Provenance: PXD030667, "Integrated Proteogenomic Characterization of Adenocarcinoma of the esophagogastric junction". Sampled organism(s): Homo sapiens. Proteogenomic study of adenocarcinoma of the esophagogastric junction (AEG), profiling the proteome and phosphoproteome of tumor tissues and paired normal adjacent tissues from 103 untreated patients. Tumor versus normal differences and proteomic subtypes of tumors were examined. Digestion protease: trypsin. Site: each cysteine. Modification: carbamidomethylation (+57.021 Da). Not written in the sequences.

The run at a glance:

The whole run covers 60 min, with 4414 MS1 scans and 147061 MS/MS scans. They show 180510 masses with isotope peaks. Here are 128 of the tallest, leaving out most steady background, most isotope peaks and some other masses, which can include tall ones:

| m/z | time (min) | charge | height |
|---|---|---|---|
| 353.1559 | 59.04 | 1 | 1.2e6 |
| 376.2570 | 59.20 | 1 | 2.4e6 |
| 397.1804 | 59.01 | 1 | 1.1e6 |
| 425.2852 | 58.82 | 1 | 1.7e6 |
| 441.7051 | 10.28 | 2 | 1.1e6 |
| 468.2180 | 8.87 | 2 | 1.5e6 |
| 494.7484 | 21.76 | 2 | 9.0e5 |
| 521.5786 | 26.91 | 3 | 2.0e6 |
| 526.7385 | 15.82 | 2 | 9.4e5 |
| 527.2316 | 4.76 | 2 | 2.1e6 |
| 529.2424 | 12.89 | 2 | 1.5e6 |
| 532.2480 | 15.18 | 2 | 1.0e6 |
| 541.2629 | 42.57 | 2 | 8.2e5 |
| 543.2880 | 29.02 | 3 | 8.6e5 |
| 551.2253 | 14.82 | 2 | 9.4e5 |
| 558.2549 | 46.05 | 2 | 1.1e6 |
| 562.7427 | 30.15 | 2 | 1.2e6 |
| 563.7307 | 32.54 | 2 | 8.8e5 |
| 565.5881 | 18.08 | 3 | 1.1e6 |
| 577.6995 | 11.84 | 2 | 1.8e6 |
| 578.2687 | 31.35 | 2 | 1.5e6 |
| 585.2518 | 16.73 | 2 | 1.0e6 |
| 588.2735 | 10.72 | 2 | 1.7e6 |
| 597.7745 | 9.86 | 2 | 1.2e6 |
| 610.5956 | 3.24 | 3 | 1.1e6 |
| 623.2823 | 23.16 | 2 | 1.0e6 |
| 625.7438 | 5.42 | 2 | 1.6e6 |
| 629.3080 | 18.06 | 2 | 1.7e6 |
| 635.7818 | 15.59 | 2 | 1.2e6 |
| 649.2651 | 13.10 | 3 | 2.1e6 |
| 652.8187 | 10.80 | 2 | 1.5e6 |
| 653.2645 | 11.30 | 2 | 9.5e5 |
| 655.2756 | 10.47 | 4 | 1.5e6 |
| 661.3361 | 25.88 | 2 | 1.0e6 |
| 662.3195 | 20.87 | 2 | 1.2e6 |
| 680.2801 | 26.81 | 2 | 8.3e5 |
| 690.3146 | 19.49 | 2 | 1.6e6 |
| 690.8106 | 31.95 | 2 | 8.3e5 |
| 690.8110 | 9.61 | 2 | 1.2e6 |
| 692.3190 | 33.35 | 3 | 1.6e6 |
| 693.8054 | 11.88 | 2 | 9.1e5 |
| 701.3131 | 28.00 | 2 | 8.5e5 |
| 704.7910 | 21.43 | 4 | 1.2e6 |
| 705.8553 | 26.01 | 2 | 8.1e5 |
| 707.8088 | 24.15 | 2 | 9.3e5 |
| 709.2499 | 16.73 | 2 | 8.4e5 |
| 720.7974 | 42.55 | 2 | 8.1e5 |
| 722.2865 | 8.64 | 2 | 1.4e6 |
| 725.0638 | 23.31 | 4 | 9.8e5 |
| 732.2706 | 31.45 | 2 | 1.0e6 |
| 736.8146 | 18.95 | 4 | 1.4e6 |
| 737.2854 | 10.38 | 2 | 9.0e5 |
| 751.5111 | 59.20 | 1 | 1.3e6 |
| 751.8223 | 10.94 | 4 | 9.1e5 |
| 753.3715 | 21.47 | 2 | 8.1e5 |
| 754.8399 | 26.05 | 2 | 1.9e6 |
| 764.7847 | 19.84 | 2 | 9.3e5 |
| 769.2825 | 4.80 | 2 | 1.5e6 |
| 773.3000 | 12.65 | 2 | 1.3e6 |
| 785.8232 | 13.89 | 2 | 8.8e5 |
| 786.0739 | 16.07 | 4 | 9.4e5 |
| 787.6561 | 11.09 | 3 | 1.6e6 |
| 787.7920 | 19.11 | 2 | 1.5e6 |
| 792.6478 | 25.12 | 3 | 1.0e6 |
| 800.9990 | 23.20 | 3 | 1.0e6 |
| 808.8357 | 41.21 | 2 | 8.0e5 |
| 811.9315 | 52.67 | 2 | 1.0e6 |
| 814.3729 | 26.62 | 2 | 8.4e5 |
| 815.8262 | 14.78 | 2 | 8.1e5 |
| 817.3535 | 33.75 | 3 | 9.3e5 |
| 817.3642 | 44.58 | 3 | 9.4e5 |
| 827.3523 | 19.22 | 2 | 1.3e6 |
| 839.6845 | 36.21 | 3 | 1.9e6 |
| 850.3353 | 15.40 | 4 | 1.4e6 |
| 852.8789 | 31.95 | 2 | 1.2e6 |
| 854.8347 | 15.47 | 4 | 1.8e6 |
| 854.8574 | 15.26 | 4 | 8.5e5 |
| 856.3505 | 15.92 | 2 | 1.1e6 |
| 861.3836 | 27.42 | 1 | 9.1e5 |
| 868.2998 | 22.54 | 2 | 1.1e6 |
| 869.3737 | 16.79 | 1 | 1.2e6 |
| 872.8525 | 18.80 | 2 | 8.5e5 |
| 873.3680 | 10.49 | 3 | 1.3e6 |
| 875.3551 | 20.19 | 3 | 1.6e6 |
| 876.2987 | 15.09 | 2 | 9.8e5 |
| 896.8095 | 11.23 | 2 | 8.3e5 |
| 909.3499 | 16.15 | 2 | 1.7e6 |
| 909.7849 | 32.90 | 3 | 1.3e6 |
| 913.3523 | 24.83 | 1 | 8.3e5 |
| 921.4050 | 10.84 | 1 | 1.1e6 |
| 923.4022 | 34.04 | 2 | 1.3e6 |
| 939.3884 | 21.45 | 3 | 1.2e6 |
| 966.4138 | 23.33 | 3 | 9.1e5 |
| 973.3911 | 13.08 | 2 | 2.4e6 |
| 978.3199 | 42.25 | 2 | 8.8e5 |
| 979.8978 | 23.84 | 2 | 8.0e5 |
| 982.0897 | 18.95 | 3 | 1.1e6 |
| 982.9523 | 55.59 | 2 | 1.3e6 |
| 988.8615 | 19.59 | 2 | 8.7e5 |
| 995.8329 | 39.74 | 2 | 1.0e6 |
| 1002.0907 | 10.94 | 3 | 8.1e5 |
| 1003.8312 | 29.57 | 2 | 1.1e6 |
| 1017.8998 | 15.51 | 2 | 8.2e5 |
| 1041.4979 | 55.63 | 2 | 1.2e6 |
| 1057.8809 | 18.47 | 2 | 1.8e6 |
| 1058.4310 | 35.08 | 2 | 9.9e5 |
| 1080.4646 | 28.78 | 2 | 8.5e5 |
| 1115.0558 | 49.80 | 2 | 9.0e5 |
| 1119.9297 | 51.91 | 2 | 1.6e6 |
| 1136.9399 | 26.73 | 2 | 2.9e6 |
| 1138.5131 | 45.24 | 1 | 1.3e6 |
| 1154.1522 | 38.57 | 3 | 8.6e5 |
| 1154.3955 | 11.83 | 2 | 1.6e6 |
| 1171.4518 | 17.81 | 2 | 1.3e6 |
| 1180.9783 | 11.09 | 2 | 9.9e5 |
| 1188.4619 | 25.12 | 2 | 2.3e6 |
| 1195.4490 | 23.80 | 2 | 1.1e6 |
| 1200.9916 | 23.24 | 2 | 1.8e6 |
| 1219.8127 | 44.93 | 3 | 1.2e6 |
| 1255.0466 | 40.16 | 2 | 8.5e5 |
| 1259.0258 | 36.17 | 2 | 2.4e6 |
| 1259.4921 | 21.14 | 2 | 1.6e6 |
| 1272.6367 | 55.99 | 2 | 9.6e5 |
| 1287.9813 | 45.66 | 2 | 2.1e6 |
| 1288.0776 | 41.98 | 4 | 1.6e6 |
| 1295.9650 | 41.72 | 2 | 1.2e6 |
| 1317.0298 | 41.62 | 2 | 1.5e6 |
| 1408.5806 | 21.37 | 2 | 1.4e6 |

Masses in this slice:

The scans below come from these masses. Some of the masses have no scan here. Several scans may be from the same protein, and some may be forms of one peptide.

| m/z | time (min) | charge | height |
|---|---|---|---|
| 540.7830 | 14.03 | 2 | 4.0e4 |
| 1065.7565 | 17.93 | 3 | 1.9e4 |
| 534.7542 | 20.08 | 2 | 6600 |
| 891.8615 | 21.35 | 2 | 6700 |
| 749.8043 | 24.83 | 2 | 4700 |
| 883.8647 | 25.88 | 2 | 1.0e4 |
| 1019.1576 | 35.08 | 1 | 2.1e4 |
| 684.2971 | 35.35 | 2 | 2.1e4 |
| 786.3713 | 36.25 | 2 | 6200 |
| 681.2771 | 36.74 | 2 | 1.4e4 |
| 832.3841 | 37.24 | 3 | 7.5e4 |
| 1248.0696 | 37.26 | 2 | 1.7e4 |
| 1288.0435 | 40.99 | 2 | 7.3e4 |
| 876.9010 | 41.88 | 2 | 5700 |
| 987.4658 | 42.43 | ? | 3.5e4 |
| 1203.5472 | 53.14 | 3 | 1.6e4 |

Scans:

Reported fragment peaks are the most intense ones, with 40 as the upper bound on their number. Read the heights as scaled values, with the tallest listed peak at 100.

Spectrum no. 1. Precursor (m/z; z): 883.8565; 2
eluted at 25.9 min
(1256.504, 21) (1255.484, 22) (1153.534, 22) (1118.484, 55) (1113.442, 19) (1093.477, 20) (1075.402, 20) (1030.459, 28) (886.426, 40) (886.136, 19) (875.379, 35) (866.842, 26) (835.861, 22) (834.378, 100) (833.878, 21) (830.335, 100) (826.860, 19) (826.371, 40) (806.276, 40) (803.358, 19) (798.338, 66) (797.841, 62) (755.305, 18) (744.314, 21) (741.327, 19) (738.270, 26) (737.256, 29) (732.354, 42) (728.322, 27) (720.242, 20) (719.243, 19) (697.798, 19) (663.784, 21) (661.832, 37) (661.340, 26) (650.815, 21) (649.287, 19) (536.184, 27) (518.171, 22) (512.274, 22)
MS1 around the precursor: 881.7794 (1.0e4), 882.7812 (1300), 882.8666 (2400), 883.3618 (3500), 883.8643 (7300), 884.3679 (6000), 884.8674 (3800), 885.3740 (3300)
Best candidate: EQMM[Oxidation]NSSISSGS[Phospho]GSLR
Posterior probability: 0.70
Also possible: EQM[Oxidation]MNSSISSGS[Phospho]GSLR - 0.05
From: Isoform 2 of Disks large homolog 1 (DLG1, Q12959-2) (or a close relative), if the peptide is right
Peak identities, assuming the first: 830.34 y8, 1030.46 y10, 755.31 y14 2+, 536.18 b4, 737.26 b6, 732.35 y8-H3PO4, 518.17 b4-H2O, 719.24 b6-H2O, 806.28 b7-H2O

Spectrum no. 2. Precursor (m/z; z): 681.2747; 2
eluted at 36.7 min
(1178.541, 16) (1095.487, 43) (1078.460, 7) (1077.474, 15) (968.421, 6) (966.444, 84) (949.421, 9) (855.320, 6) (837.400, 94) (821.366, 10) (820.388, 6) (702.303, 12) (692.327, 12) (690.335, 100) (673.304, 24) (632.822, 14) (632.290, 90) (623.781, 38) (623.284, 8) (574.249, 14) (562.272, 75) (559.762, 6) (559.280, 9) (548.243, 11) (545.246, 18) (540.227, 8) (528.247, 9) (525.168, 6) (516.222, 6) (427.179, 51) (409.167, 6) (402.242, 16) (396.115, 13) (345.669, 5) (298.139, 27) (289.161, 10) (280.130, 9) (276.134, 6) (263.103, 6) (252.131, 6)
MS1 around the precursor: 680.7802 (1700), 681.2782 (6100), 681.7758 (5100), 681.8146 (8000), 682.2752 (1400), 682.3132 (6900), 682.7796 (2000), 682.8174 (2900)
Best candidate: S[Phospho]VEEFQCLNR
Posterior probability: 0.99
Also possible: none in contention
From: Cyclin-dependent kinase 11A (CDK11A, Q9UQ88) (or a close relative)
Peak identities: 289.16 y2, 402.24 y3, 562.27 y4, 690.34 y5, 345.67 y5 2+, 837.40 y6, 966.44 y7, 1095.49 y8, 548.24 y8 2+, 396.12 b3, 545.25 y4-NH3, 673.30 y5-NH3, 949.42 y7-NH3, 1077.47 y8-H2O, 1078.46 y8-NH3, 298.14 b3-H3PO4, 427.18 b4-H3PO4, 574.25 b5-H3PO4, 702.30 b6-H3PO4, 632.29 precursor-H3PO4 2+, 276.13 int. FQ, 516.22 int. QCLN

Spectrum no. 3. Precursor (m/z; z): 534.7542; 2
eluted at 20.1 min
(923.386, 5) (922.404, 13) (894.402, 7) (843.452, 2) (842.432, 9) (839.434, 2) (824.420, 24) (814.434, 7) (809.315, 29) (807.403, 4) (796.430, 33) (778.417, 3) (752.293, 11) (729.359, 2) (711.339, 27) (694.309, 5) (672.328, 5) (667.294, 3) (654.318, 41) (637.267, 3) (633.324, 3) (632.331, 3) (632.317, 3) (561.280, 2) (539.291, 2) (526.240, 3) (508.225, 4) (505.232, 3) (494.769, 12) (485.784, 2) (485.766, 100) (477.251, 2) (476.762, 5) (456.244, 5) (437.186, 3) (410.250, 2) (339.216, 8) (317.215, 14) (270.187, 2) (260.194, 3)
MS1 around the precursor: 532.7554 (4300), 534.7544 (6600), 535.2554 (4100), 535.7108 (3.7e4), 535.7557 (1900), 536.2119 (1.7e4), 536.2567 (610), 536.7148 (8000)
Best candidate: RIS[Phospho]AEDGLK
Posterior probability: 0.99
Also possible: none in contention
From: Cyclin-dependent kinase 11A (CDK11A, Q9UQ88) (or a close relative)
Peak identities: 260.19 y2, 317.22 y3, 561.28 y5, 632.33 y6, 270.19 b2, 437.19 b3, 508.23 b4, 637.27 b5, 752.29 b6, 809.32 b7, 922.40 b8, 814.43 y8-H3PO4, 894.40 y8-H2O, 339.22 b3-H3PO4, 410.25 b4-H3PO4, 539.29 b5-H3PO4, 654.32 b6-H3PO4, 711.34 b7-H3PO4, 824.42 b8-H3PO4, 485.77 precursor-H3PO4 2+, 526.24 precursor-NH3 2+

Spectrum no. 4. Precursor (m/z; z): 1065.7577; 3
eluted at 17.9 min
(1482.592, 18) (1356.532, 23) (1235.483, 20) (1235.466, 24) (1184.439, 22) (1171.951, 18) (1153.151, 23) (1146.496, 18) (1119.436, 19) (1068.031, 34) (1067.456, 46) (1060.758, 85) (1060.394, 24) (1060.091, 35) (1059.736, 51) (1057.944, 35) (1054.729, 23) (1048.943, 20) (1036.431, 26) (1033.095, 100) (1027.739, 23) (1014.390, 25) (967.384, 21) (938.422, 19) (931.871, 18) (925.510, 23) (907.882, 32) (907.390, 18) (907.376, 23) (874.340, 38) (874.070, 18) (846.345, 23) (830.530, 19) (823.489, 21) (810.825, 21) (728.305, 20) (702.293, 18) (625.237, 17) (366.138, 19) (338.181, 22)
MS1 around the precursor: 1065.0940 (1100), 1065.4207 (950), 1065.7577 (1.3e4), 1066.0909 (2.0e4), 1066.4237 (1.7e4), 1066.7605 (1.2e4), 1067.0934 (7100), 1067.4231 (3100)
Best candidate: NKDQSEQETSDADQHVTSNASDSESS[Phospho]YR
Posterior probability: 0.25
Also possible: NKDQSEQETSDADQHVTSNASDS[Phospho]ESSYR - 0.25; NKDQSEQETSDADQHVTSNASDSES[Phospho]SYR - 0.15; NKDQSEQETSDADQHVTSNAS[Phospho]DSESSYR - 0.10
From: Isoform 2 of Disks large homolog 1 (DLG1, Q12959-2), if the peptide is right
Peak identities, assuming the first: 338.18 y2, 1482.59 y13, 874.34 y15 2+, 931.87 y16 2+, 967.38 y17 2+, 1027.74 y27 3+, 702.29 b6, 1057.94 b19 2+, 1048.94 b19-H2O 2+, 1033.10 precursor-H3PO4 3+, 1059.74 precursor-H2O 3+, 1060.09 precursor-NH3 3+

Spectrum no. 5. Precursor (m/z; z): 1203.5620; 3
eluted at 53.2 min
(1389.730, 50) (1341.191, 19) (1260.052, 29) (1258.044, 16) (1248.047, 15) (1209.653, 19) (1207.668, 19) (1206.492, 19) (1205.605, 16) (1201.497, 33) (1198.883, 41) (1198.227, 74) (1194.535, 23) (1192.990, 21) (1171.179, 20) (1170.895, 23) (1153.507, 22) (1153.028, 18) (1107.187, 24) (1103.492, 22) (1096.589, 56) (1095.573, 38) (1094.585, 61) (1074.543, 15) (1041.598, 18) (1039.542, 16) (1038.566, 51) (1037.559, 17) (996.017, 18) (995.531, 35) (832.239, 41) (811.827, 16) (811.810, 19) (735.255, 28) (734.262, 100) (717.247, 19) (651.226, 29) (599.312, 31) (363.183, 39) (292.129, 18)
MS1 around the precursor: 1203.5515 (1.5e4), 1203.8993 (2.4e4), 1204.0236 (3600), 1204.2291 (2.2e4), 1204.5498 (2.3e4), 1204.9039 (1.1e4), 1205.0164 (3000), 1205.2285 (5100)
Best candidate: YQDEDT[Phospho]PPQEHISPQITNEVIGPELVHVSEK
Posterior probability: 0.75
Also possible: YQDEDTPPQEHIS[Phospho]PQITNEVIGPELVHVSEK - 0.10
From: Isoform 2 of Disks large homolog 1 (DLG1, Q12959-2) (or a close relative)
Peak identities, assuming the first: 363.18 y3, 599.31 y5, 1037.56 y9, 1094.59 y10, 1207.67 y11, 1038.57 y19 2+, 292.13 b2, 651.23 b5, 832.24 b6, 1201.50 b20 2+, 1258.04 b21 2+, 734.26 b6-H3PO4, 1192.99 b20-NH3 2+, 1170.90 precursor-H3PO4 3+

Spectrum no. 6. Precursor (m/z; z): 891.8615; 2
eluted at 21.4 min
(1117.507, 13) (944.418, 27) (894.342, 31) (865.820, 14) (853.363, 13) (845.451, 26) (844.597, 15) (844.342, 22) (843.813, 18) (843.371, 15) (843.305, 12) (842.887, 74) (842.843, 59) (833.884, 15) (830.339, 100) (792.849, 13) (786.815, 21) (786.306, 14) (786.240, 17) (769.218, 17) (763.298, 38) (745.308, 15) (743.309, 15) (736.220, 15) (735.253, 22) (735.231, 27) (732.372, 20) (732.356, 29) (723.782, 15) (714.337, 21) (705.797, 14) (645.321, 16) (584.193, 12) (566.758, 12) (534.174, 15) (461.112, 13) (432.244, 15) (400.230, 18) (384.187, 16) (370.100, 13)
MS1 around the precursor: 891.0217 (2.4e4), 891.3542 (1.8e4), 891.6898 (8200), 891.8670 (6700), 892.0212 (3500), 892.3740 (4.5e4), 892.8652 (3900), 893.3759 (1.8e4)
Best candidate: EQM[Oxidation]M[Oxidation]NSSISSGS[Phospho]GSLR
Posterior probability: 0.40
Also possible: EQM[Oxidation]M[Oxidation]NSSISSGSGS[Phospho]LR - 0.40; EQM[Oxidation]M[Oxidation]NSSISS[Phospho]GSGSLR - 0.10
From: Isoform 2 of Disks large homolog 1 (DLG1, Q12959-2) (or a close relative)
Peak identities, assuming the first: 743.31 y7, 830.34 y8, 1117.51 y11, 763.30 y14 2+, 645.32 y7-H3PO4, 732.36 y8-H3PO4, 845.45 y9-H3PO4, 534.17 b4-H2O, 735.25 b6-H2O, 736.22 b6-NH3

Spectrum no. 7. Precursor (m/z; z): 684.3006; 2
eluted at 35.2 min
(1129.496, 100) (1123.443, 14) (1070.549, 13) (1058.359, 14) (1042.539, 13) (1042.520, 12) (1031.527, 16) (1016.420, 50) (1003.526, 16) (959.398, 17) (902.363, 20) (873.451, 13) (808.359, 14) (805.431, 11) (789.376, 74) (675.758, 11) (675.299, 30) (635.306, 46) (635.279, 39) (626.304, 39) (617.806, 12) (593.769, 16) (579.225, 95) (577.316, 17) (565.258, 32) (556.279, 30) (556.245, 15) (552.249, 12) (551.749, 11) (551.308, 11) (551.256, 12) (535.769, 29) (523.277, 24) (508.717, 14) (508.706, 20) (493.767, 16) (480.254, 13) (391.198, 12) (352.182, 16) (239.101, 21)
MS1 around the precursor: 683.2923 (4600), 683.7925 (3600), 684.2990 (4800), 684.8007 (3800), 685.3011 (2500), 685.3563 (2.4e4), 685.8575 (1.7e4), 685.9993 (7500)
Best candidate: GTS[Phospho]PRPPEGGLGY
Posterior probability: 0.98
Also possible: none in contention
From: Cyclin-dependent kinase 11A (CDK11A, Q9UQ88) (or a close relative)
Peak identities: 239.10 y2, 352.18 y3, 789.38 y8, 1042.54 y10, 579.23 b5, 902.36 b8, 959.40 b9, 1016.42 b10, 508.72 b10 2+, 1129.50 b11, 565.26 b11 2+, 593.77 b12 2+, 391.20 y4-H2O, 556.28 y11-H3PO4 2+, 1031.53 b11-H3PO4, 556.25 b11-H2O 2+, 635.31 precursor-H3PO4 2+, 675.30 precursor-H2O 2+, 480.25 int. RPPE

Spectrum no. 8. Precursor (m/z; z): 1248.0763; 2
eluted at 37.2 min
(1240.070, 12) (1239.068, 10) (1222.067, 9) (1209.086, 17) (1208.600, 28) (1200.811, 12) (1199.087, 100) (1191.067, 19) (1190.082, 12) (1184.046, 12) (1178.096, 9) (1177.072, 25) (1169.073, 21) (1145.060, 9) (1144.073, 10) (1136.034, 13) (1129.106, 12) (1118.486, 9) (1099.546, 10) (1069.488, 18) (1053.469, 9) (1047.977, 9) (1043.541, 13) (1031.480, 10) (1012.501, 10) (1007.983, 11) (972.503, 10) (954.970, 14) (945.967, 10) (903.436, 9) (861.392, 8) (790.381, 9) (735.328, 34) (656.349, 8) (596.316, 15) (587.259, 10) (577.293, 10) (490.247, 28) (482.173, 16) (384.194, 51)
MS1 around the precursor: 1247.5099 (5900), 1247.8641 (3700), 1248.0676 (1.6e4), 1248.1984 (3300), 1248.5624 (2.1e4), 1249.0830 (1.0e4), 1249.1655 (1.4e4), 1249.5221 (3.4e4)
Best candidate: RGTS[Phospho]PRPPEGGLGYSQLGDDDLK
Posterior probability: 0.55
Also possible: none in contention
From: Cyclin-dependent kinase 11A (CDK11A, Q9UQ88) (or a close relative), if the peptide is right
Peak identities: 490.25 y4, 903.44 y8, 482.17 b4, 735.33 b6, 1118.49 b21 2+, 587.26 y5-H2O, 384.19 b4-H3PO4, 1069.49 b21-H3PO4 2+, 1199.09 precursor-H3PO4 2+, 1239.07 precursor-H2O 2+

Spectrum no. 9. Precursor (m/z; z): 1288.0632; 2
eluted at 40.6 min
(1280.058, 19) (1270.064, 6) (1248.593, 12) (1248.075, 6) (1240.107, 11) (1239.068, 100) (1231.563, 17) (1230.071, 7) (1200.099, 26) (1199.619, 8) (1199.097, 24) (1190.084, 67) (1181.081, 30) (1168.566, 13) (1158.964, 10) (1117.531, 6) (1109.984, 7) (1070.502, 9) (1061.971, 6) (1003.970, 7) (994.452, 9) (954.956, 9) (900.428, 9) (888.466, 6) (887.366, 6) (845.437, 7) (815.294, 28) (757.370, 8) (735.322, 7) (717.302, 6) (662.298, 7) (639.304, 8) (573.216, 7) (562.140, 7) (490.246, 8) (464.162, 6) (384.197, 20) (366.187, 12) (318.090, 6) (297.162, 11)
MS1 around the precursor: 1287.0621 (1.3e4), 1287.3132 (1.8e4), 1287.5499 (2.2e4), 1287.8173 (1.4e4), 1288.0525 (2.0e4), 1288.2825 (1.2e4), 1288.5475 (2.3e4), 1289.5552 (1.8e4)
Best candidate: RGTS[Phospho]PRPPEGGLGYS[Phospho]QLGDDDLK
Posterior probability: 0.35
Also possible: RGT[Phospho]S[Phospho]PRPPEGGLGYSQLGDDDLK - 0.15; RGTS[Phospho]PRPPEGGLGY[Phospho]SQLGDDDLK - 0.05
From: Cyclin-dependent kinase 11A (CDK11A, Q9UQ88) (or a close relative), if the peptide is right
Peak identities, assuming the first: 490.25 y4, 662.30 y6, 735.32 b6, 757.37 y7-H2O, 297.16 b3-H2O, 384.20 b4-H3PO4, 464.16 b4-H2O, 994.45 b19-H3PO4 2+, 1239.07 precursor-H3PO4 2+

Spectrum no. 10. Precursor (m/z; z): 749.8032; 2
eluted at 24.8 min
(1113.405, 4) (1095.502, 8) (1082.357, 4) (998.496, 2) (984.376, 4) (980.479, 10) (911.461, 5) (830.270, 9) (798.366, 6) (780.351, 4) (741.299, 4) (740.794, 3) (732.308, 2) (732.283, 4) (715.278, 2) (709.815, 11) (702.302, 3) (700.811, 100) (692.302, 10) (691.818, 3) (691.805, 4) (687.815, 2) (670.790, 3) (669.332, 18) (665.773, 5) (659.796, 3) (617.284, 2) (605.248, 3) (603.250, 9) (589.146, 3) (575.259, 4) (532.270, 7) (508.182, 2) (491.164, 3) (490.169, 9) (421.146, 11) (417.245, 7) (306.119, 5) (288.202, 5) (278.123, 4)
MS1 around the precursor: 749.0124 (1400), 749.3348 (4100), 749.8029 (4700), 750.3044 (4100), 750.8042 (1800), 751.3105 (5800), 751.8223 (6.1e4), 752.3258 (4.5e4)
Best candidate: [Gln->pyro-Glu]-QGHDS[Phospho]LEHDELR
Posterior probability: 0.99
Also possible: none in contention
From: Transcription initiation factor TFIID subunit 7 (TAF7, Q15545)
Peak identities: 288.20 y2, 417.25 y3, 532.27 y4, 669.33 y5, 798.37 y6, 911.46 y7, 665.77 y10 2+, 306.12 b3, 421.15 b4, 830.27 b7, 1082.36 b9, 980.48 y8-H3PO4, 1095.50 y9-H3PO4, 490.17 b5-H3PO4, 603.25 b6-H3PO4, 984.38 b9-H3PO4, 278.12 a3, 700.81 precursor-H3PO4 2+, 740.79 precursor-H2O 2+, 741.30 precursor-H2O 2+ M+1

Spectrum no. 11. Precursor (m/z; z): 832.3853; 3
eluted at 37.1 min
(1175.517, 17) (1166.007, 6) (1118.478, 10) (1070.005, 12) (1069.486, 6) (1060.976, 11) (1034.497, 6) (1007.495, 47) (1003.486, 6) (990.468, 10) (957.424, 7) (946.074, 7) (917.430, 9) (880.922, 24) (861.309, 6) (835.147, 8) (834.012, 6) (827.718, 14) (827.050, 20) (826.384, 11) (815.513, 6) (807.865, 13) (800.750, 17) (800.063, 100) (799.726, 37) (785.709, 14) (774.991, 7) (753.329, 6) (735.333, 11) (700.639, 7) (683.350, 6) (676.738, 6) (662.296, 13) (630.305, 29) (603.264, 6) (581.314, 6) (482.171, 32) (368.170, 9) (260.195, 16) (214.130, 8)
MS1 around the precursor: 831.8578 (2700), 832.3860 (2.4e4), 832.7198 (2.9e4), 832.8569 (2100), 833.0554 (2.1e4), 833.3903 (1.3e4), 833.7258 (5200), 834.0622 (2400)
Best candidate: RGTS[Phospho]PRPPEGGLGYSQLGDDDLK
Posterior probability: 0.90
Also possible: none in contention
From: Cyclin-dependent kinase 11A (CDK11A, Q9UQ88) (or a close relative)
Peak identities: 260.20 y2, 662.30 y6, 990.47 y9, 880.92 y17 2+, 1007.50 y19 2+, 214.13 b2, 482.17 b4, 735.33 b6, 368.17 b6 2+, 917.43 b17 2+, 1060.98 b20 2+, 1118.48 b21 2+, 1069.49 b21-H3PO4 2+, 1166.01 b22-H2O 2+, 799.73 precursor-H3PO4 3+, 826.38 precursor-H2O 3+, 800.06 precursor-H3PO4 3+ M+1

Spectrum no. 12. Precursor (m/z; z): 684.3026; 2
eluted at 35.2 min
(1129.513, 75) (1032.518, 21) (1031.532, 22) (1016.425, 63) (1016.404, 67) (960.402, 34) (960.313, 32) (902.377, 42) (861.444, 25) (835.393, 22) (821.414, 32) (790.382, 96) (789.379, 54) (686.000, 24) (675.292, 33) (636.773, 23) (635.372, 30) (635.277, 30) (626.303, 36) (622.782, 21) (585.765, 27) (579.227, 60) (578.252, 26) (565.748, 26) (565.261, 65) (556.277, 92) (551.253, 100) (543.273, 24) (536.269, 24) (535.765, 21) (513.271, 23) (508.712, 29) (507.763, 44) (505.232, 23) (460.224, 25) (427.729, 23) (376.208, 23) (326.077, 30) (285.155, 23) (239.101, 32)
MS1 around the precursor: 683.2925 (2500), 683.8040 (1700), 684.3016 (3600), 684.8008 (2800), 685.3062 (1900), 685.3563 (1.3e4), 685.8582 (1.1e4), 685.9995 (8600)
Best candidate: GTS[Phospho]PRPPEGGLGY
Posterior probability: 0.45
Also possible: none in contention
From: Cyclin-dependent kinase 11A (CDK11A, Q9UQ88) (or a close relative), if the peptide is right
Peak identities: 239.10 y2, 789.38 y8, 326.08 b3, 579.23 b5, 902.38 b8, 1016.43 b10, 508.71 b10 2+, 1129.51 b11, 565.26 b11 2+, 556.28 y11-H3PO4 2+, 1031.53 b11-H3PO4, 675.29 precursor-H2O 2+, 285.16 int. GGLG

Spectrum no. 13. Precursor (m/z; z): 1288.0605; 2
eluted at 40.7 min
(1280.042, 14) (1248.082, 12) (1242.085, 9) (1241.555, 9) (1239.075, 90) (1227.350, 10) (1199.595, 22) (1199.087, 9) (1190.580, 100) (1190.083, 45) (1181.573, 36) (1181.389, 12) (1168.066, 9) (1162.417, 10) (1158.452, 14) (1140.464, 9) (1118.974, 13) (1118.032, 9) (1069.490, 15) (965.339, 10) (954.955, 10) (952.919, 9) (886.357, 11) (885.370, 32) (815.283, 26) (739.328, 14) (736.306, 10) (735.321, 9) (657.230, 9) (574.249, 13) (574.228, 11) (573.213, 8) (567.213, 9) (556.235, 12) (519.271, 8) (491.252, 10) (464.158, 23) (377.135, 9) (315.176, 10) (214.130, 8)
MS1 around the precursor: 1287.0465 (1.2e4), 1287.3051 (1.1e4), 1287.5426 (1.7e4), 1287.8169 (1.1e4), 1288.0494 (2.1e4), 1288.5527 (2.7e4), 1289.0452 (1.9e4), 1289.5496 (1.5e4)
Best candidate: RGTS[Phospho]PRPPEGGLGYS[Phospho]QLGDDDLK
Posterior probability: 0.45
Also possible: RGTS[Phospho]PRPPEGGLGY[Phospho]SQLGDDDLK - 0.10
From: Cyclin-dependent kinase 11A (CDK11A, Q9UQ88) (or a close relative), if the peptide is right
Peak identities, assuming the first: 214.13 b2, 315.18 b3, 735.32 b6, 1158.45 b21 2+, 464.16 b4-H2O, 1239.08 precursor-H3PO4 2+

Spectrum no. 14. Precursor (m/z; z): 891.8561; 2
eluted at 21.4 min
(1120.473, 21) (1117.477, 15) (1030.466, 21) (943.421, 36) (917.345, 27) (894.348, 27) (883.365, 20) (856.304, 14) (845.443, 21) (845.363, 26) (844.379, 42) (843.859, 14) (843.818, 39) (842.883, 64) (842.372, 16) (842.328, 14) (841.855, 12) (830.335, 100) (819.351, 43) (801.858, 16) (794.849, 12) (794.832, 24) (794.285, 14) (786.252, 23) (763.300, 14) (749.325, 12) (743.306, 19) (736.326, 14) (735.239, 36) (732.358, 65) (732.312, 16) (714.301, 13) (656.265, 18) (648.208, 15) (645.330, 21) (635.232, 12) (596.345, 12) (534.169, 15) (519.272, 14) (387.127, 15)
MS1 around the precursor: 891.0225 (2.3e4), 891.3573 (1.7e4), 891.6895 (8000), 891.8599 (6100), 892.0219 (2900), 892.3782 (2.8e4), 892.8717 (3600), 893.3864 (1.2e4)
Best candidate: EQM[Oxidation]M[Oxidation]NSSISSGSGS[Phospho]LR
Posterior probability: 0.50
Also possible: EQM[Oxidation]M[Oxidation]NSSISSGS[Phospho]GSLR - 0.35
From: Isoform 2 of Disks large homolog 1 (DLG1, Q12959-2) (or a close relative)
Peak identities, assuming the first: 656.27 y6, 743.31 y7, 830.34 y8, 943.42 y9, 1030.47 y10, 1117.48 y11, 763.30 y14 2+, 645.33 y7-H3PO4, 732.36 y8-H3PO4, 845.44 y9-H3PO4, 714.30 y14-H3PO4 2+, 387.13 b3-H2O, 534.17 b4-H2O, 648.21 b5-H2O, 735.24 b6-H2O

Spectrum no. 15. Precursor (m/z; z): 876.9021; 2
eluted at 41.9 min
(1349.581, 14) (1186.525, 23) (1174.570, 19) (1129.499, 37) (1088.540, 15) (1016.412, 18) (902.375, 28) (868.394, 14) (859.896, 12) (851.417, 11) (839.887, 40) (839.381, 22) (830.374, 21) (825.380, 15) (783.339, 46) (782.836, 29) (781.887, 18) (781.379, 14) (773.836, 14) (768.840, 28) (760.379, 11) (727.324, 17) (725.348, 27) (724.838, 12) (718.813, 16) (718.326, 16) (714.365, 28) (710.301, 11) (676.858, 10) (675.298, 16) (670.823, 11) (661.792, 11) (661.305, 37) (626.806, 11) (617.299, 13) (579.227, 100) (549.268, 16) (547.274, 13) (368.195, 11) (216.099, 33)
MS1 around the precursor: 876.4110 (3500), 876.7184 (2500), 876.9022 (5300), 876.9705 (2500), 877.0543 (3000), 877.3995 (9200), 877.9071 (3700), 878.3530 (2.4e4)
Against scan 7, the neutral mass is about 385.20 Da heavier. The peaks in common include that scan's b5, b8, b10 and b11. Moved by the same mass: that scan's y8 to 1174.57 (y12 here).
Best candidate: GTS[Phospho]PRPPEGGLGYSQLG
Posterior probability: 0.90
Also possible: GT[Phospho]SPRPPEGGLGYSQLG - 0.10
From: Cyclin-dependent kinase 11A (CDK11A, Q9UQ88) (or a close relative)
Peak identities, assuming the first: 851.42 y9, 1174.57 y12, 714.37 y14 2+, 579.23 b5, 902.38 b8, 1016.41 b10, 1129.50 b11, 1186.53 b12, 1349.58 b13, 675.30 b13 2+, 718.81 b14 2+, 782.84 b15 2+, 839.38 b16 2+, 549.27 y5-H2O, 1088.54 b12-H3PO4, 710.30 b14-NH3 2+, 773.84 b15-H2O 2+, 830.37 b16-H2O 2+, 868.39 precursor-NH3 2+, 216.10 int. SQ, 783.34 b15 2+ M+1, 839.89 b16 2+ M+1

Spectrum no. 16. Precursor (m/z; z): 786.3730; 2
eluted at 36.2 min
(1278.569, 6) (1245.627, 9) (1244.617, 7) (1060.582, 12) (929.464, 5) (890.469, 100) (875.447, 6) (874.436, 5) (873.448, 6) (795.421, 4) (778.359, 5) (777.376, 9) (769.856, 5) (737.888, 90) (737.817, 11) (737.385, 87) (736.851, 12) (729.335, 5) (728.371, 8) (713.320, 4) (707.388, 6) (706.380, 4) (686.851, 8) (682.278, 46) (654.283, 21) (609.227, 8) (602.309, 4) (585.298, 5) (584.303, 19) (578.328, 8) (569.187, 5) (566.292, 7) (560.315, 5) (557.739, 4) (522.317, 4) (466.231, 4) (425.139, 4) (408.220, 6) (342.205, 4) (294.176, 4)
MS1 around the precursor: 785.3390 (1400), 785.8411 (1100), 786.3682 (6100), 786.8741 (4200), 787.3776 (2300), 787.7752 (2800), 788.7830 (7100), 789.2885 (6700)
Best candidate: TKDS[Phospho]GLPSQGLNFK
Posterior probability: 0.70
Also possible: T[Phospho]KDSGLPSQGLNFK - 0.30
From: Isoform 2 of Disks large homolog 1 (DLG1, Q12959-2) (or a close relative)
Peak identities, assuming the first: 294.18 y2, 408.22 y3, 578.33 y5, 706.38 y6, 890.47 y8, 1060.58 y10, 569.19 b5, 682.28 b6, 1278.57 b12, 713.32 b13 2+, 873.45 y8-NH3, 1244.62 y12-H3PO4, 584.30 b6-H3PO4, 654.28 a6, 737.39 precursor-H3PO4 2+, 777.38 precursor-H2O 2+, 737.89 precursor-H3PO4 2+ M+1, 1245.63 y12-H3PO4 M+1

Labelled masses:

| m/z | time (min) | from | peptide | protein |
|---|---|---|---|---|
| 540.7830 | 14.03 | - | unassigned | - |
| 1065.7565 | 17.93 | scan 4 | NKDQSEQETSDADQHVTSNASDSESS[Phospho]YR (only a guess) | DLG1, if the peptide is right |
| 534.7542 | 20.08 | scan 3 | RIS[Phospho]AEDGLK | CDK11A (or a close relative) |
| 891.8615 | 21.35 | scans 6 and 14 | EQM[Oxidation]M[Oxidation]NSSISSGSGS[Phospho]LR (site uncertain) | DLG1 (or a close relative) |
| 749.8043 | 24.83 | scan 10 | [Gln->pyro-Glu]-QGHDS[Phospho]LEHDELR | TAF7 |
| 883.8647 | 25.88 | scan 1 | EQMM[Oxidation]NSSISSGS[Phospho]GSLR (uncertain) | DLG1 (or a close relative), if the peptide is right |
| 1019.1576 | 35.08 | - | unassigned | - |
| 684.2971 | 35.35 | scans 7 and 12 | GTS[Phospho]PRPPEGGLGY | CDK11A (or a close relative) |
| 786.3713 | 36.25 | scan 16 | TKDS[Phospho]GLPSQGLNFK (site uncertain) | DLG1 (or a close relative) |
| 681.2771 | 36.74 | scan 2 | S[Phospho]VEEFQCLNR | CDK11A (or a close relative) |
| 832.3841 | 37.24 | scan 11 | RGTS[Phospho]PRPPEGGLGYSQLGDDDLK | CDK11A (or a close relative) |
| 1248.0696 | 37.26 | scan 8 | RGTS[Phospho]PRPPEGGLGYSQLGDDDLK (uncertain) | CDK11A (or a close relative), if the peptide is right |
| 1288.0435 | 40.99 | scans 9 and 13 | RGTS[Phospho]PRPPEGGLGYS[Phospho]QLGDDDLK (only a guess) | CDK11A (or a close relative), if the peptide is right |
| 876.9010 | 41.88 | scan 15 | GTS[Phospho]PRPPEGGLGYSQLG (site uncertain) | CDK11A (or a close relative) |
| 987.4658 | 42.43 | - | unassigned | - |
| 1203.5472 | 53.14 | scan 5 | YQDEDT[Phospho]PPQEHISPQITNEVIGPELVHVSEK (site uncertain) | DLG1 (or a close relative) |

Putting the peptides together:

- Scans 2, 3, 7, 11 and 15: 5 peptides of Cyclin-dependent kinase 11A (CDK11A, Q9UQ88). These scans cover residues 422-431, 699-707 and 737-759 of its 783 residues. Each could also come from a close relative. Scans 8, 9, 12 and 13 may belong here too.
- Scans 5, 6, 14 and 16: 3 peptides of Isoform 2 of Disks large homolog 1 (DLG1, Q12959-2). These scans cover residues 110-140, 562-577 and 595-608 of its 926 residues. Each could also come from a close relative. Scans 1 and 4 may belong here too.